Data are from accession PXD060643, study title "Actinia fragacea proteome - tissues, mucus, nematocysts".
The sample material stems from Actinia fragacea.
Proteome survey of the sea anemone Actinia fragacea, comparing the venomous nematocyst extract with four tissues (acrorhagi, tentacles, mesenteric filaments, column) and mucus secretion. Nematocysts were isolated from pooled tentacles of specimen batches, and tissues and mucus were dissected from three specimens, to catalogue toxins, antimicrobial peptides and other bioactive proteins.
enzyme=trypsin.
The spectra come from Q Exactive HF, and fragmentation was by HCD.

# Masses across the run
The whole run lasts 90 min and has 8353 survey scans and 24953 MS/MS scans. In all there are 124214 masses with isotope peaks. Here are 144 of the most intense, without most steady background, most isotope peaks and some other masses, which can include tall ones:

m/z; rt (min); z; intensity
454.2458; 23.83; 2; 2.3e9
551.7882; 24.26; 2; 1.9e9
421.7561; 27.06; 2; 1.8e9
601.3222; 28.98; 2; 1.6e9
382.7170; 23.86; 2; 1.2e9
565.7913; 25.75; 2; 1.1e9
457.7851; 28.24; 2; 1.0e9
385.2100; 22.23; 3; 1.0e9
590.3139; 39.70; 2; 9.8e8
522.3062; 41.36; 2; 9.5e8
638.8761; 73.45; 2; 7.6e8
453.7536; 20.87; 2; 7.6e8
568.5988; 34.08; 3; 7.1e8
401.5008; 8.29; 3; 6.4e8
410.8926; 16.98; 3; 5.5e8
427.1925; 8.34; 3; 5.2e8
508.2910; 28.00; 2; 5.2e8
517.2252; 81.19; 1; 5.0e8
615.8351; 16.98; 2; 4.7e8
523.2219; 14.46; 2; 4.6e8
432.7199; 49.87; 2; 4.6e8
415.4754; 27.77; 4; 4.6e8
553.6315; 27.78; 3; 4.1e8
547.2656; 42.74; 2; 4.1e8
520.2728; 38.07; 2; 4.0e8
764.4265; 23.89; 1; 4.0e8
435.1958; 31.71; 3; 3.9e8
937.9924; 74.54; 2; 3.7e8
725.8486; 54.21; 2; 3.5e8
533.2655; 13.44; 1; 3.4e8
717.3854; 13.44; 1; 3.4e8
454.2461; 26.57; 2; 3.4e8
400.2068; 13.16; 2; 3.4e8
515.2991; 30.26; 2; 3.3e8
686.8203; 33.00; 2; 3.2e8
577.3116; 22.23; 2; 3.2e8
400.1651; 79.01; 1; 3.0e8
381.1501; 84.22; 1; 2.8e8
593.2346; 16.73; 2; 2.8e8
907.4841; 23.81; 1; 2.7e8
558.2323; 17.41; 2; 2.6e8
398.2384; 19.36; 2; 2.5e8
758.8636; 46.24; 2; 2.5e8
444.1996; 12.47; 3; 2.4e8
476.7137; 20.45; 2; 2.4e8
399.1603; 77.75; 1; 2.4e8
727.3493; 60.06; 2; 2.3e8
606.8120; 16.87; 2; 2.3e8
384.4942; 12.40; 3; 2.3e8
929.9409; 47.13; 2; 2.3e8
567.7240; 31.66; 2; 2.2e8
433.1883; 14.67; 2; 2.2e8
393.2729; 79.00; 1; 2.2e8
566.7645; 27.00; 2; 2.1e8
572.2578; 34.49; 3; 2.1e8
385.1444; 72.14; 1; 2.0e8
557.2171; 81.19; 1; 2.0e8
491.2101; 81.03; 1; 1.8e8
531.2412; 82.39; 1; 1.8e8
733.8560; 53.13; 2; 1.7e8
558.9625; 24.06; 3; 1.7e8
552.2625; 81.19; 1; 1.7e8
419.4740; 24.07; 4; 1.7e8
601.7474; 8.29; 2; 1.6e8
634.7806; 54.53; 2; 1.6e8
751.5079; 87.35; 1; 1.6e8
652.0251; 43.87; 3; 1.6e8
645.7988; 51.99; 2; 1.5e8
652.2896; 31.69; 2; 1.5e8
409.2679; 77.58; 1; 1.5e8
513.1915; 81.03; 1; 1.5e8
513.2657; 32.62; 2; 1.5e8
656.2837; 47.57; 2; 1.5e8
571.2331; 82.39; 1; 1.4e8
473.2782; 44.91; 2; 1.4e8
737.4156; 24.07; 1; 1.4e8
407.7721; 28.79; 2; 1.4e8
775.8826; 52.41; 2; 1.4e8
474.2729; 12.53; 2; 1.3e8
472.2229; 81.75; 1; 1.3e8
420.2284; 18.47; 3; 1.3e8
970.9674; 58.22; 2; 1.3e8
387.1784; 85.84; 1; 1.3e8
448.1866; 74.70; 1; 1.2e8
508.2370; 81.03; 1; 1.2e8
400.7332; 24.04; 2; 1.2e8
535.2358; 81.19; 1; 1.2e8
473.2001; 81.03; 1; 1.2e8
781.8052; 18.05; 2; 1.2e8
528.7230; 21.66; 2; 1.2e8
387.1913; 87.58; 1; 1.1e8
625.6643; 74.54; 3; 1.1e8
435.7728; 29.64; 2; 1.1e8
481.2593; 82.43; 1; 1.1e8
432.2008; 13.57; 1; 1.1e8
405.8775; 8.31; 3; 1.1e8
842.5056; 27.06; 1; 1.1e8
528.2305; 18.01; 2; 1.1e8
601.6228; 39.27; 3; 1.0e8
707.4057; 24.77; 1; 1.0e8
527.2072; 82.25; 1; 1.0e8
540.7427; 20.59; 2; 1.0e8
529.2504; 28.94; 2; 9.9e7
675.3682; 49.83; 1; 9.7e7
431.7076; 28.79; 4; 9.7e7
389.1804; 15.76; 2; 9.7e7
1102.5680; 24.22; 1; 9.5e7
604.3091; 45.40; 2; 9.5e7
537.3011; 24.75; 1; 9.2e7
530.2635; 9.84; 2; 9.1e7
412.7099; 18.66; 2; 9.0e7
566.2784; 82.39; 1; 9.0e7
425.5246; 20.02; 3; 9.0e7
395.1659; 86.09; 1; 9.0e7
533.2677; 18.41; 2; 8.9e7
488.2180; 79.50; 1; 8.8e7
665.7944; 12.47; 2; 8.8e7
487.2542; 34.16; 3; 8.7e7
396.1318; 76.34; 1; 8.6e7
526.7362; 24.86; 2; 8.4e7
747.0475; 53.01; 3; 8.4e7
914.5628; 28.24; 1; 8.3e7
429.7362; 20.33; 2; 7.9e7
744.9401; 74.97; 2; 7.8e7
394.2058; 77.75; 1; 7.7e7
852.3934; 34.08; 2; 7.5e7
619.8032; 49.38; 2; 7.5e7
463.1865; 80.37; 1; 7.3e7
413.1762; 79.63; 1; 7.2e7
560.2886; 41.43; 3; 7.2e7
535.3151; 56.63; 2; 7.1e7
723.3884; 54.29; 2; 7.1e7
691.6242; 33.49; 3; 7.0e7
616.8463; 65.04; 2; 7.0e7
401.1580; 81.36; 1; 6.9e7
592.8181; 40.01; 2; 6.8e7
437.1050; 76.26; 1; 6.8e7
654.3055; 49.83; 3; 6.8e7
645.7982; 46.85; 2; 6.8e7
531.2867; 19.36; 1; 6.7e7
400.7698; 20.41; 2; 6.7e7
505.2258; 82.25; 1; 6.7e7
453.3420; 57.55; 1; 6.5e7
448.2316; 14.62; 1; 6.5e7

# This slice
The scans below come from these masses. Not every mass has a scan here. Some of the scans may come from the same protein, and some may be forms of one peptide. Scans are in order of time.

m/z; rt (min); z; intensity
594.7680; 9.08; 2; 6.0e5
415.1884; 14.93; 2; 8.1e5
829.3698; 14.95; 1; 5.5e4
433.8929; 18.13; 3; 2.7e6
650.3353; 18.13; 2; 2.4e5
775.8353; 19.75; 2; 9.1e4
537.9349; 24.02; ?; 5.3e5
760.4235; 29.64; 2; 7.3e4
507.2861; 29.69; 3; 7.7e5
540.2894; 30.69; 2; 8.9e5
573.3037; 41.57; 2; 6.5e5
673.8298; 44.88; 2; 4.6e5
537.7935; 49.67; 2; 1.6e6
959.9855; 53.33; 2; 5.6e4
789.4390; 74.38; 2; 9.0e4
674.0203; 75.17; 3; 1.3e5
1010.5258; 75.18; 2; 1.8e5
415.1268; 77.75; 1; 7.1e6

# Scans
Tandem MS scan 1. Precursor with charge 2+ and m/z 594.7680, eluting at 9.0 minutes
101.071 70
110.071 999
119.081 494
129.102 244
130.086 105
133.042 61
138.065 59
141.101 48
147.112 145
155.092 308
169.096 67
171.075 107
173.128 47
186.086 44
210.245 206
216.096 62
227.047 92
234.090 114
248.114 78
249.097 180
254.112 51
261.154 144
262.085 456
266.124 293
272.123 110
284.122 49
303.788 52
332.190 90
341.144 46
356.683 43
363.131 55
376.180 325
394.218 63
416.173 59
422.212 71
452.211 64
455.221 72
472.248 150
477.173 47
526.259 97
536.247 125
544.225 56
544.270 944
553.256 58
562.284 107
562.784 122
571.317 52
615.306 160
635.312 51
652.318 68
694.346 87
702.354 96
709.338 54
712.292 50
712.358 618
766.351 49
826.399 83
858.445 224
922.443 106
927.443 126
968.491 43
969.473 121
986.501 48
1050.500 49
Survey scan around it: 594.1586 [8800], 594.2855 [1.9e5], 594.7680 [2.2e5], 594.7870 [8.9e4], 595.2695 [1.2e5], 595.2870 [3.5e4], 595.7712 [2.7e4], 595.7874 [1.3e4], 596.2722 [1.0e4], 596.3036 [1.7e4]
What each peak is: y1 +K = 147.112 | y3 +GG = 261.154 | y4 +N[Deamidated] = 376.180 | y6 +PA = 544.270 | y7 +A = 615.306 | y8 +P = 712.358 | y8²⁺ = 356.683 | y9 +N = 826.399 | y10 +T = 927.443 | b2 +TC[Carbamidomethyl] = 262.085 | b3 +T = 363.131 | b4 +N = 477.173 | y1-H2O = 129.102 | y1-NH3 = 130.086 | y10-H2O²⁺ = 455.221 | a2 = 234.090 | int PAN[Deamidated] = 284.122 | int PAN[Deamidated]G = 341.144 | int PAPAN[Deamidated] = 452.211 | imm. C(cam) = 133.042
Match: TC[Carbamidomethyl]TNPAPAN[Deamidated]GGK (confidence 0.99)
Protein: Uncharacterized protein LOC116303960 (LOC116303960, A0A6P8IT64, Actinia tenebrosa)

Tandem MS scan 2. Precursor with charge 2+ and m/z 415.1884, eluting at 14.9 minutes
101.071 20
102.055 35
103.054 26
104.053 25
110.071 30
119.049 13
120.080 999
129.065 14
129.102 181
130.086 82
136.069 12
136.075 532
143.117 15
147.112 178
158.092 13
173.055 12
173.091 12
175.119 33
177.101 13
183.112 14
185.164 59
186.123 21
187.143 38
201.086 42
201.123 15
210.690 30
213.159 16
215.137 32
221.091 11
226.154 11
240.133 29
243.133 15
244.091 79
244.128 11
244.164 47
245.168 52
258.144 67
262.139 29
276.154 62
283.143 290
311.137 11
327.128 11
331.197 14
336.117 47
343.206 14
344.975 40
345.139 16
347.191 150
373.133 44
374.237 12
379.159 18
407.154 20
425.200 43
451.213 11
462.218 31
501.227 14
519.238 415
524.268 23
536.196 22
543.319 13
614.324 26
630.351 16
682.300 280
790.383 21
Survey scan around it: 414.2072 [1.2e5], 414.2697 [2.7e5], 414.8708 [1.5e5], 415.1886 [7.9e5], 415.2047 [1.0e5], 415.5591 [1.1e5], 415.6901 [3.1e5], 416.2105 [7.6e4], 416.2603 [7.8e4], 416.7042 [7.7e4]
What each peak is: y1 +K = 147.112 | y2 +E = 276.154 | y3 +A = 347.191 | y4 +D = 462.218 | y5 +G = 519.238 | y6 +Y = 682.300 | b2 +FY = 311.137 | y1-H2O = 129.102 | y1-NH3 = 130.086 | y2-H2O = 258.144 | y5-H2O = 501.227 | a2 = 283.143 | int GD = 173.055 | int AE-CO = 173.091 | int AE = 201.086 | int YG = 221.091 | int GDA = 244.091 | int YGD = 336.117 | int GDAE = 373.133 | int YGDA = 407.154 | imm. E = 102.055 | imm. F = 120.080 | imm. Y = 136.075
Match: FYGDAEK (confidence 0.95)
Protein: Calreticulin (LOC116307343, A0A6P8J0L6, Actinia tenebrosa)

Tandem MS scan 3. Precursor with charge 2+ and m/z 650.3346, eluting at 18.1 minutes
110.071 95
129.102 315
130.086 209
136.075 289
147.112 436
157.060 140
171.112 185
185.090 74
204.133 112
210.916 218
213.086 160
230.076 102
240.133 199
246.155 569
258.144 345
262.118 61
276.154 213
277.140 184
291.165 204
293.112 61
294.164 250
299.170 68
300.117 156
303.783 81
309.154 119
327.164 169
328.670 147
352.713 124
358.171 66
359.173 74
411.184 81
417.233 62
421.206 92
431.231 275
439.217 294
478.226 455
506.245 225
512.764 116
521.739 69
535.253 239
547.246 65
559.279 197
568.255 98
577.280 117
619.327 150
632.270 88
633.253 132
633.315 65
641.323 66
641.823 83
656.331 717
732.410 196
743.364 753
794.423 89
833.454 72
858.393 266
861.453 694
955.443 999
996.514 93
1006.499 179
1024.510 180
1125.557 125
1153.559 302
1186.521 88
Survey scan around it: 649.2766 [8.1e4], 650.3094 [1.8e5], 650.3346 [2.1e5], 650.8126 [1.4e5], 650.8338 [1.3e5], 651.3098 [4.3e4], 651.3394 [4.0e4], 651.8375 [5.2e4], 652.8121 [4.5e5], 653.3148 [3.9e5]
What each peak is: y1 +K = 147.112 | y2 +E = 276.154 | y3 +Y = 439.217 | y4 +E = 568.255 | y6 +LI = 794.423 | y8 +PD = 1006.499 | b2 +HR = 294.164 | b4 +PD = 506.245 | b5 +L = 619.327 | b6 +I = 732.410 | b7 +E = 861.453 | b7²⁺ = 431.231 | b8 +Y = 1024.510 | b8²⁺ = 512.764 | b9 +E = 1153.559 | b9²⁺ = 577.280 | y1-H2O = 129.102 | y1-NH3 = 130.086 | y2-H2O = 258.144 | y3-H2O = 421.206 | b2-NH3 = 277.140 | a7 = 833.454 | a8 = 996.514 | a9 = 1125.557 | precursor-H2O²⁺ = 641.323 | precursor-NH3²⁺ = 641.823 | imm. H = 110.071 | imm. Y = 136.075
Match: HRPDLIEYEK (confidence 0.99)
Protein: Spectrin beta chain (LOC116290061, A0A6P8HCV3, Actinia tenebrosa)

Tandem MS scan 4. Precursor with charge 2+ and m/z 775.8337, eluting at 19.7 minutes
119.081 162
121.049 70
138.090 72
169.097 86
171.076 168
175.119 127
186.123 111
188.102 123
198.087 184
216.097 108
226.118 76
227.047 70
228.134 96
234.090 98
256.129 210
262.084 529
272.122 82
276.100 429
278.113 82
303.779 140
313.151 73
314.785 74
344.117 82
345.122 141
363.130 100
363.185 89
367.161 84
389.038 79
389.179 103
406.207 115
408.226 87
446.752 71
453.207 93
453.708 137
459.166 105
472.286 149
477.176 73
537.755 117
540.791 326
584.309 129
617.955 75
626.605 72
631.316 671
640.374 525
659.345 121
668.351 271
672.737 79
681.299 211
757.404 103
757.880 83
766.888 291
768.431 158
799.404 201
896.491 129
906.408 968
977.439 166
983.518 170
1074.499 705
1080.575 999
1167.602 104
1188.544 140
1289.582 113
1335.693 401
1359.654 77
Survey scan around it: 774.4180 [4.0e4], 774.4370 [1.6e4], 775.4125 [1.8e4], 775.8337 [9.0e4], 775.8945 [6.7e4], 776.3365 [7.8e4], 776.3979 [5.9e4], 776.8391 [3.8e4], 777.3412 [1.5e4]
What each peak is: y2 +PC[Carbamidomethyl] = 276.100 | y6 = 681.299 | y8 +PQ = 906.408 | y8²⁺ = 453.708 | y9 +A = 977.439 | y10 +P = 1074.499 | y10²⁺ = 537.755 | y11 +N = 1188.544 | y12 +T = 1289.582 | b2 +TC[Carbamidomethyl] = 262.084 | b3 +T = 363.130 | b4 +N = 477.176 | b3-H2O = 345.122 | b4-H2O = 459.166 | a2 = 234.090 | int YGG = 278.113 | int TNP = 313.151 | int PQY = 389.179 | int YGGK = 406.207 | int PQYGGK = 631.316
Match: TC[Carbamidomethyl]TNPAPQYGGKPC[Carbamidomethyl] (confidence 0.99)
Protein: Uncharacterized protein LOC116303960 (LOC116303960, A0A6P8IT64, Actinia tenebrosa)

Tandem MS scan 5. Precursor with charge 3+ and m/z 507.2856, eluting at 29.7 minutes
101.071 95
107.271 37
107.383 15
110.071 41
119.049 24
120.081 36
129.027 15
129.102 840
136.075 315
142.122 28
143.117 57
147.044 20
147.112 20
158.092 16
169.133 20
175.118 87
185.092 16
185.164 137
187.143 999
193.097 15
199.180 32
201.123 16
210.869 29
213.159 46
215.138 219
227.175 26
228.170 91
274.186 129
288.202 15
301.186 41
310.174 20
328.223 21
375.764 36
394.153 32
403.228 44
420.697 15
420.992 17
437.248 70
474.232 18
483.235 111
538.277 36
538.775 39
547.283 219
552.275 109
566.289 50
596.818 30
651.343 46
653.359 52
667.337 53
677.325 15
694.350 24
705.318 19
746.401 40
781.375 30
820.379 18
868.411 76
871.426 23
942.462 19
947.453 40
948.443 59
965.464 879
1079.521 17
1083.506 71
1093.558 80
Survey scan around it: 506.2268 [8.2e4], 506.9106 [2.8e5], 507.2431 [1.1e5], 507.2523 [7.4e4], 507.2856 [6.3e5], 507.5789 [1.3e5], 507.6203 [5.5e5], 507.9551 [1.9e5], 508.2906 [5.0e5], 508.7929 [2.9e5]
What each peak is: y1 +R = 175.118 | y2 +V = 274.186 | y3 +E = 403.228 | y4 +Y = 566.289 | y5 +T = 667.337 | y6 +N = 781.375 | y7 +S = 868.411 | y8 +P = 965.464 | y8²⁺ = 483.235 | y9 +K = 1093.558 | y9²⁺ = 547.283 | y10²⁺ +V = 596.818 | y11²⁺ +I = 653.359 | b2 +TL = 215.138 | b3 +I = 328.223 | y1-NH3 = 158.092 | y8-H2O = 947.453 | y8-NH3 = 948.443 | y8-H2O²⁺ = 474.232 | y9-H2O²⁺ = 538.277 | y9-NH3²⁺ = 538.775 | a2 = 187.143 | int PS = 185.092 | int IV-CO = 185.164 | int LI-CO = 199.180 | int IV = 213.159 | int LI = 227.175 | int VK = 228.170 | imm. Y = 136.075
Match: TLIVKPSNTYEVR (confidence 0.99)
Protein: Calreticulin (LOC116307343, A0A6P8J0L6, Actinia tenebrosa)

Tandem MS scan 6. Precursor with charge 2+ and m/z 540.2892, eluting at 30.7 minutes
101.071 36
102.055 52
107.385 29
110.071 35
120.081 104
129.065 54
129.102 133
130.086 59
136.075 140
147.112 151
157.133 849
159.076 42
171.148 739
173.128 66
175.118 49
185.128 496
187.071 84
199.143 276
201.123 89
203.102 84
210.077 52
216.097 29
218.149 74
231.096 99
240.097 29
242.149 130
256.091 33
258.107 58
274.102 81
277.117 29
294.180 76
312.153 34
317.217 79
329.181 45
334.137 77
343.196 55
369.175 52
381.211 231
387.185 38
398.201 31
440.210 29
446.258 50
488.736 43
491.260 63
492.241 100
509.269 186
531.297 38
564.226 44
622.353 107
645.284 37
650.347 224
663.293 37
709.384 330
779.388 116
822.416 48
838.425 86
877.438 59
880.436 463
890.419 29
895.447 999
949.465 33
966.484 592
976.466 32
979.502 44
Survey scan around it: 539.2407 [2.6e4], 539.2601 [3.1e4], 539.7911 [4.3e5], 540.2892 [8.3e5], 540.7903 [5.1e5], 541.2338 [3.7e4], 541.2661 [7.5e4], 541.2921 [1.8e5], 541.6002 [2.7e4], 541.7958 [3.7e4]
What each peak is: y1 +K = 147.112 | y2 +F = 294.180 | y3 +S = 381.211 | y4 +Q = 509.269 | y5 +I = 622.353 | y6 +S = 709.384 | y7 +E = 838.425 | y8 +G = 895.447 | y9 +A = 966.484 | b2 +LA = 185.128 | b3 +G = 242.149 | y1-H2O = 129.102 | y1-NH3 = 130.086 | y4-H2O = 491.260 | y4-NH3 = 492.241 | y8-H2O = 877.438 | y9-NH3 = 949.465 | b5-H2O = 440.210 | a2 = 157.133 | int AG = 129.065 | int GE-CO = 159.076 | int SI-CO = 173.128 | int GE = 187.071 | int SI = 201.123 | int QS = 216.097 | int AGE-H2O = 240.097 | int GES-H2O = 256.091 | int AGE = 258.107 | int GES = 274.102 | int SIQ = 329.181 | int GESI = 387.185 | imm. Q = 101.071 | imm. E = 102.055 | imm. F = 120.081
Match: LAGESIQSFK (confidence 0.99)
Protein: Uncharacterized protein LOC116303960 (LOC116303960, A0A6P8IT64, Actinia tenebrosa)

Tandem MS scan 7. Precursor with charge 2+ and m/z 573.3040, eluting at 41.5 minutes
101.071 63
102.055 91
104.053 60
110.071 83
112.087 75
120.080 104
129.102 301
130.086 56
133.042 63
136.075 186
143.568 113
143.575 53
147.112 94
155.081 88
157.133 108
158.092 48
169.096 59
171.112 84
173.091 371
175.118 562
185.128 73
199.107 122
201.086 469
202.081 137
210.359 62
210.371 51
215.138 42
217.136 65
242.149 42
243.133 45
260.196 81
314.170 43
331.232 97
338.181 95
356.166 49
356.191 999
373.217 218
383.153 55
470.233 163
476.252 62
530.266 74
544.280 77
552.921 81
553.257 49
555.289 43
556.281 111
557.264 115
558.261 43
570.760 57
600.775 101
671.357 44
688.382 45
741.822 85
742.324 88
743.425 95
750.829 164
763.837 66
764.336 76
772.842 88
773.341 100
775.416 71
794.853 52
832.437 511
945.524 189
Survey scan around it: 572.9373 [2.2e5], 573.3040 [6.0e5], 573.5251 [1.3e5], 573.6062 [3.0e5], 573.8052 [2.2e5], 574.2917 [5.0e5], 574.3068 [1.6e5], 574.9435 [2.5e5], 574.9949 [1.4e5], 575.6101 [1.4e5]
What each peak is: y1 +K = 147.112 | y2 +L = 260.196 | y3 +A = 331.232 | y6 +DLE = 688.382 | y7 +S = 775.416 | y8 +G = 832.437 | y9 +I = 945.524 | b2 +AE = 201.086 | b3 +I = 314.170 | y1-H2O = 129.102 | y1-NH3 = 130.086 | y6-NH3 = 671.357 | a2 = 173.091 | imm. E = 102.055
Match: AEIGSDLEALK (confidence 0.99)
Protein: Cytochrome c oxidase subunit 4 isoform 1, mitochondrial-like (LOC116297861, A0A6P8I3G1, Actinia tenebrosa)

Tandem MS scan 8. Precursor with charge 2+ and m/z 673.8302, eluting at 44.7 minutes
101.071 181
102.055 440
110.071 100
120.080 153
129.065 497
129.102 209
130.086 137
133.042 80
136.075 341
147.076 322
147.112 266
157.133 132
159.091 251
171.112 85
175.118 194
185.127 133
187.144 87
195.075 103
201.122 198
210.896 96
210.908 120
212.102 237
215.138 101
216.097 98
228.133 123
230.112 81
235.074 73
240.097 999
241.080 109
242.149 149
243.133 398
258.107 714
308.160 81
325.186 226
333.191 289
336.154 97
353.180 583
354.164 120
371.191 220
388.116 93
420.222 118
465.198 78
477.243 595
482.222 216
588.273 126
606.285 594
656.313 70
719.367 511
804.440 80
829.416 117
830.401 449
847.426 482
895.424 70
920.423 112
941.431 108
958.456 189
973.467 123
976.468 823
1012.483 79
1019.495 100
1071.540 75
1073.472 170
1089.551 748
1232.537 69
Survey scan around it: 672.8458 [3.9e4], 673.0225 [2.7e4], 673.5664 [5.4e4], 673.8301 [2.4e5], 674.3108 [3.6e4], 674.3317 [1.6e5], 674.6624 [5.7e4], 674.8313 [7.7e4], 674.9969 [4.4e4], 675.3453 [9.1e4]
What each peak is: y1 +K = 147.112 | y2 +W = 333.191 | y3 +S = 420.222 | y4 +G = 477.243 | y5 +E = 606.285 | y6 +L = 719.367 | y7 +Q = 847.426 | y8 +E = 976.468 | y9 +L = 1089.551 | b2 +EQ = 258.107 | b3 +L = 371.191 | y1-H2O = 129.102 | y1-NH3 = 130.086 | y5-H2O = 588.273 | y7-H2O = 829.416 | y7-NH3 = 830.401 | y8-H2O = 958.456 | y9-H2O = 1071.540 | b2-H2O = 240.097 | b2-NH3 = 241.080 | b3-H2O = 353.180 | b3-NH3 = 354.164 | b4-H2O = 482.222 | a1 = 102.055 | a2 = 230.112 | int LE-CO = 215.138 | int QL = 242.149 | int LE = 243.133 | imm. Q = 101.071 | imm. W = 159.091
Match: EQLEQLEGSWK (confidence 0.99)
Protein: Spectrin beta chain (LOC116290061, A0A6P8HCV3, Actinia tenebrosa)

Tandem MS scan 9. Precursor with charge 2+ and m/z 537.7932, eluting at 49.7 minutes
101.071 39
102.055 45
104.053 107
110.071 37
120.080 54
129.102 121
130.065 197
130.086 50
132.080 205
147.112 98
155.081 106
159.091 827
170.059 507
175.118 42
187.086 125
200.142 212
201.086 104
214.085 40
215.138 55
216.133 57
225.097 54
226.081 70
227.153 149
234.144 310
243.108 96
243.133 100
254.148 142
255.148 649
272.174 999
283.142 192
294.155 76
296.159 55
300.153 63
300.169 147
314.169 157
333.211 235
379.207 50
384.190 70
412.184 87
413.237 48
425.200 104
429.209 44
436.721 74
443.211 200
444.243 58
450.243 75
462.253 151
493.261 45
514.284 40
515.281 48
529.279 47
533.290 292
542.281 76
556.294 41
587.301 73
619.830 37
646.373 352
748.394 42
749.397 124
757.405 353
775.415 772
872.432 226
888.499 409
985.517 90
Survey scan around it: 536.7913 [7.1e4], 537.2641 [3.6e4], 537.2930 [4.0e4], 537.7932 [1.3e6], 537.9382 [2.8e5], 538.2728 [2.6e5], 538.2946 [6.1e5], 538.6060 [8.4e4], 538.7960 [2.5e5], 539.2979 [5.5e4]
What each peak is: y1 +K = 147.112 | y2 +S = 234.144 | y3 +V = 333.211 | y4 +E = 462.253 | y5 +A = 533.290 | y6 +L = 646.373 | y7 +E = 775.415 | y8 +L = 888.499 | b2 +WL = 300.169 | b3 +E = 429.209 | y1-H2O = 129.102 | y1-NH3 = 130.086 | y2-H2O = 216.133 | y4-H2O = 444.243 | y5-H2O = 515.281 | y7-H2O = 757.405 | y7-H2O²⁺ = 379.207 | a2 = 272.174 | precursor-NH3²⁺ = 529.279 | int AE = 201.086 | int LE-CO = 215.138 | int LE = 243.133 | int ELA-H2O = 296.159 | int AEV = 300.153 | int ELA = 314.169 | int LAEV = 413.237 | int ELAE = 443.211 | imm. E = 102.055 | imm. W = 159.091
Match: WLELAEVSK (confidence 0.99)
Protein: Spectrin beta chain (LOC116290061, A0A6P8HCV3, Actinia tenebrosa)

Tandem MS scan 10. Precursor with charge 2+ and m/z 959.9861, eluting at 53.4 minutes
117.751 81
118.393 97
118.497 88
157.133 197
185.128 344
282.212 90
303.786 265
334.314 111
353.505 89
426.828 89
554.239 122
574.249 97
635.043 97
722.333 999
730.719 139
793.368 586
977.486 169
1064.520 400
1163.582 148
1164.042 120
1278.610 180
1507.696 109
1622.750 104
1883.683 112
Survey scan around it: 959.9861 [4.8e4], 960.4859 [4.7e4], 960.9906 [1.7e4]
What each peak is: y4 = 554.239 | y6 +PA = 722.333 | y7 +A = 793.368 | y9 +AI = 977.486 | y10 +S = 1064.520 | y11 +V = 1163.582 | y12 +D = 1278.610 | y14 +TQ = 1507.696 | b2 +AI = 185.128 | a2 = 157.133
Match: AILNTQDVSAIAPADYEK (confidence 0.90)
Protein: Uncharacterized protein LOC116303960 (LOC116303960, A0A6P8IT64, Actinia tenebrosa)

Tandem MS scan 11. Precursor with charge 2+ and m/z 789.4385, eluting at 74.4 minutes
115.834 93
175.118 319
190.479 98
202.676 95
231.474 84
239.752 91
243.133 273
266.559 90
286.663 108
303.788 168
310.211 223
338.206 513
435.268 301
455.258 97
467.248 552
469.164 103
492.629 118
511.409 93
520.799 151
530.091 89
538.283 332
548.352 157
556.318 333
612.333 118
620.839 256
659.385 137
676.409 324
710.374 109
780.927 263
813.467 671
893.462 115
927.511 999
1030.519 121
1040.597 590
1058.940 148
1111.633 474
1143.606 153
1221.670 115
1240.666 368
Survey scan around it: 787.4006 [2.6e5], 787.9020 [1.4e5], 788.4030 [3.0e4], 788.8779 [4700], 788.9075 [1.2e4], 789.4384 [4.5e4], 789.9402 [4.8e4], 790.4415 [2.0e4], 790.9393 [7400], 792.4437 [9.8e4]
What each peak is: y1 +R = 175.118 | y3 +FI = 435.268 | y4 +L = 548.352 | y5 +Q = 676.409 | y6 +H = 813.467 | y7 +N = 927.511 | y8 +L = 1040.597 | y8²⁺ = 520.799 | y9 +A = 1111.633 | y9²⁺ = 556.318 | y10 +E = 1240.666 | y10²⁺ = 620.839 | b3 +[Gln->pyro-Glu]-QLI = 338.206 | b4 +E = 467.248 | b5 +A = 538.283 | b9 = 1030.519 | b10 +L = 1143.606 | y5-NH3 = 659.385 | y10-NH3²⁺ = 612.333 | a3 = 310.211 | precursor-NH3²⁺ = 780.927 | int IE = 243.133
Match: [Gln->pyro-Glu]-QLIEALNHQLFIR (confidence 0.99)
Protein: Spectrin beta chain (LOC116290061, A0A6P8HCV3, Actinia tenebrosa)

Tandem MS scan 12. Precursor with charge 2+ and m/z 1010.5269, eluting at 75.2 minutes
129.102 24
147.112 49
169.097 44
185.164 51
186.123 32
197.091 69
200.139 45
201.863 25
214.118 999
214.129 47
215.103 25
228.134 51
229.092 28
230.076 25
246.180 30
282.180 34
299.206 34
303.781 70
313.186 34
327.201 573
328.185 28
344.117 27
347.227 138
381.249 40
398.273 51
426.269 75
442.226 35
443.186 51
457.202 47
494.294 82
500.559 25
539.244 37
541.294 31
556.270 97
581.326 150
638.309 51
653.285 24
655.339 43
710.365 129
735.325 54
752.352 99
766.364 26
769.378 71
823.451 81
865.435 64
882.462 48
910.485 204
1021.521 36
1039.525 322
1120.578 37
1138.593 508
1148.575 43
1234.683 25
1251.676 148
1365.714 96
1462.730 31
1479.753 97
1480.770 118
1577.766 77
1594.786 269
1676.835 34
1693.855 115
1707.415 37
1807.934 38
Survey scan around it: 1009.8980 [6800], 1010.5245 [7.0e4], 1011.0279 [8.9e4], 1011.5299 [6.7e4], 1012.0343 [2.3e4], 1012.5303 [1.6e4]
What each peak is: y1 +K = 147.112 | y2 +V = 246.180 | y3 +T = 347.227 | y4 +F = 494.294 | y5 +S = 581.326 | y6 +E = 710.365 | y7 +L = 823.451 | y8 +S = 910.485 | y9 +E = 1039.525 | y10 +V = 1138.593 | y11 +I = 1251.676 | y12 +N = 1365.714 | y13 +N = 1479.753 | y14 +D = 1594.786 | y15 +V = 1693.855 | b2 +VN = 214.118 | b3 +I = 327.201 | b4 +V = 426.269 | b5 +D = 541.294 | b6 +N = 655.339 | b7 +N = 769.378 | b8 +I = 882.462 | y1-H2O = 129.102 | y9-H2O = 1021.521 | y10-H2O = 1120.578 | y13-NH3 = 1462.730 | y14-NH3 = 1577.766 | y15-NH3 = 1676.835 | b2-NH3 = 197.091 | b6-NH3 = 638.309 | b7-NH3 = 752.352 | b8-NH3 = 865.435 | a2 = 186.123 | a3 = 299.206 | a4 = 398.273 | int NI-CO = 200.139 | int VD = 215.103 | int NI = 228.134 | int NN = 229.092 | int DN = 230.076 | int IVD = 328.185 | int DNN = 344.117 | int NIVD = 442.226 | int VDNN = 443.186 | int DNNI = 457.202
Match: VNIVDNNIVESLESFTVK (confidence 0.99)
Protein: Uncharacterized protein LOC116303960 (LOC116303960, A0A6P8IT64, Actinia tenebrosa)

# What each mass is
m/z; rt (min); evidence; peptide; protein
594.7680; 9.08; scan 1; TC[Carbamidomethyl]TNPAPAN[Deamidated]GGK; Uncharacterized protein LOC116303960 (A0A6P8IT64)
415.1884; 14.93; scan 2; FYGDAEK; Calreticulin (A0A6P8J0L6)
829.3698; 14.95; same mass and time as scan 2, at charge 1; FYGDAEK; Calreticulin (A0A6P8J0L6)
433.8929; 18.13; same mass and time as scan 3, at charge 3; HRPDLIEYEK; Spectrin beta chain (A0A6P8HCV3)
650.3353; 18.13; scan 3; HRPDLIEYEK; Spectrin beta chain (A0A6P8HCV3)
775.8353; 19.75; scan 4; TC[Carbamidomethyl]TNPAPQYGGKPC[Carbamidomethyl]; Uncharacterized protein LOC116303960 (A0A6P8IT64)
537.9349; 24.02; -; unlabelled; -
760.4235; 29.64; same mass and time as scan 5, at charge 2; TLIVKPSNTYEVR; Calreticulin (A0A6P8J0L6)
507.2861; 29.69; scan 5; TLIVKPSNTYEVR; Calreticulin (A0A6P8J0L6)
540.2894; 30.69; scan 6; LAGESIQSFK; Uncharacterized protein LOC116303960 (A0A6P8IT64)
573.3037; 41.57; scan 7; AEIGSDLEALK; Cytochrome c oxidase subunit 4 isoform 1, mitochondrial-like (A0A6P8I3G1)
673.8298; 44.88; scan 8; EQLEQLEGSWK; Spectrin beta chain (A0A6P8HCV3)
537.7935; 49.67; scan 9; WLELAEVSK; Spectrin beta chain (A0A6P8HCV3)
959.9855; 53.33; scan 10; AILNTQDVSAIAPADYEK; Uncharacterized protein LOC116303960 (A0A6P8IT64)
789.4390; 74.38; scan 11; [Gln->pyro-Glu]-QLIEALNHQLFIR; Spectrin beta chain (A0A6P8HCV3)
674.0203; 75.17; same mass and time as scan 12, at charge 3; VNIVDNNIVESLESFTVK; Uncharacterized protein LOC116303960 (A0A6P8IT64)
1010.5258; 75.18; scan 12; VNIVDNNIVESLESFTVK; Uncharacterized protein LOC116303960 (A0A6P8IT64)
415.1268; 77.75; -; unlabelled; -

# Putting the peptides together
- Scans 1, 4, 6, 10 and 12: 5 peptides of Uncharacterized protein LOC116303960 (LOC116303960, A0A6P8IT64, Actinia tenebrosa). These scans cover residues 798-825, 884-901, 1045-1058 and 1169-1180 of its 1577 residues.
- Scans 2 and 5: 2 peptides of Calreticulin (LOC116307343, A0A6P8J0L6, Actinia tenebrosa). These scans cover residues 54-60 and 172-184 of its 439 residues.
- Scans 3, 8, 9 and 11: 4 peptides of Spectrin beta chain (LOC116290061, A0A6P8HCV3, Actinia tenebrosa). These scans cover residues 252-261, 1187-1197, 1209-1221 and 1407-1415 of its 2363 residues.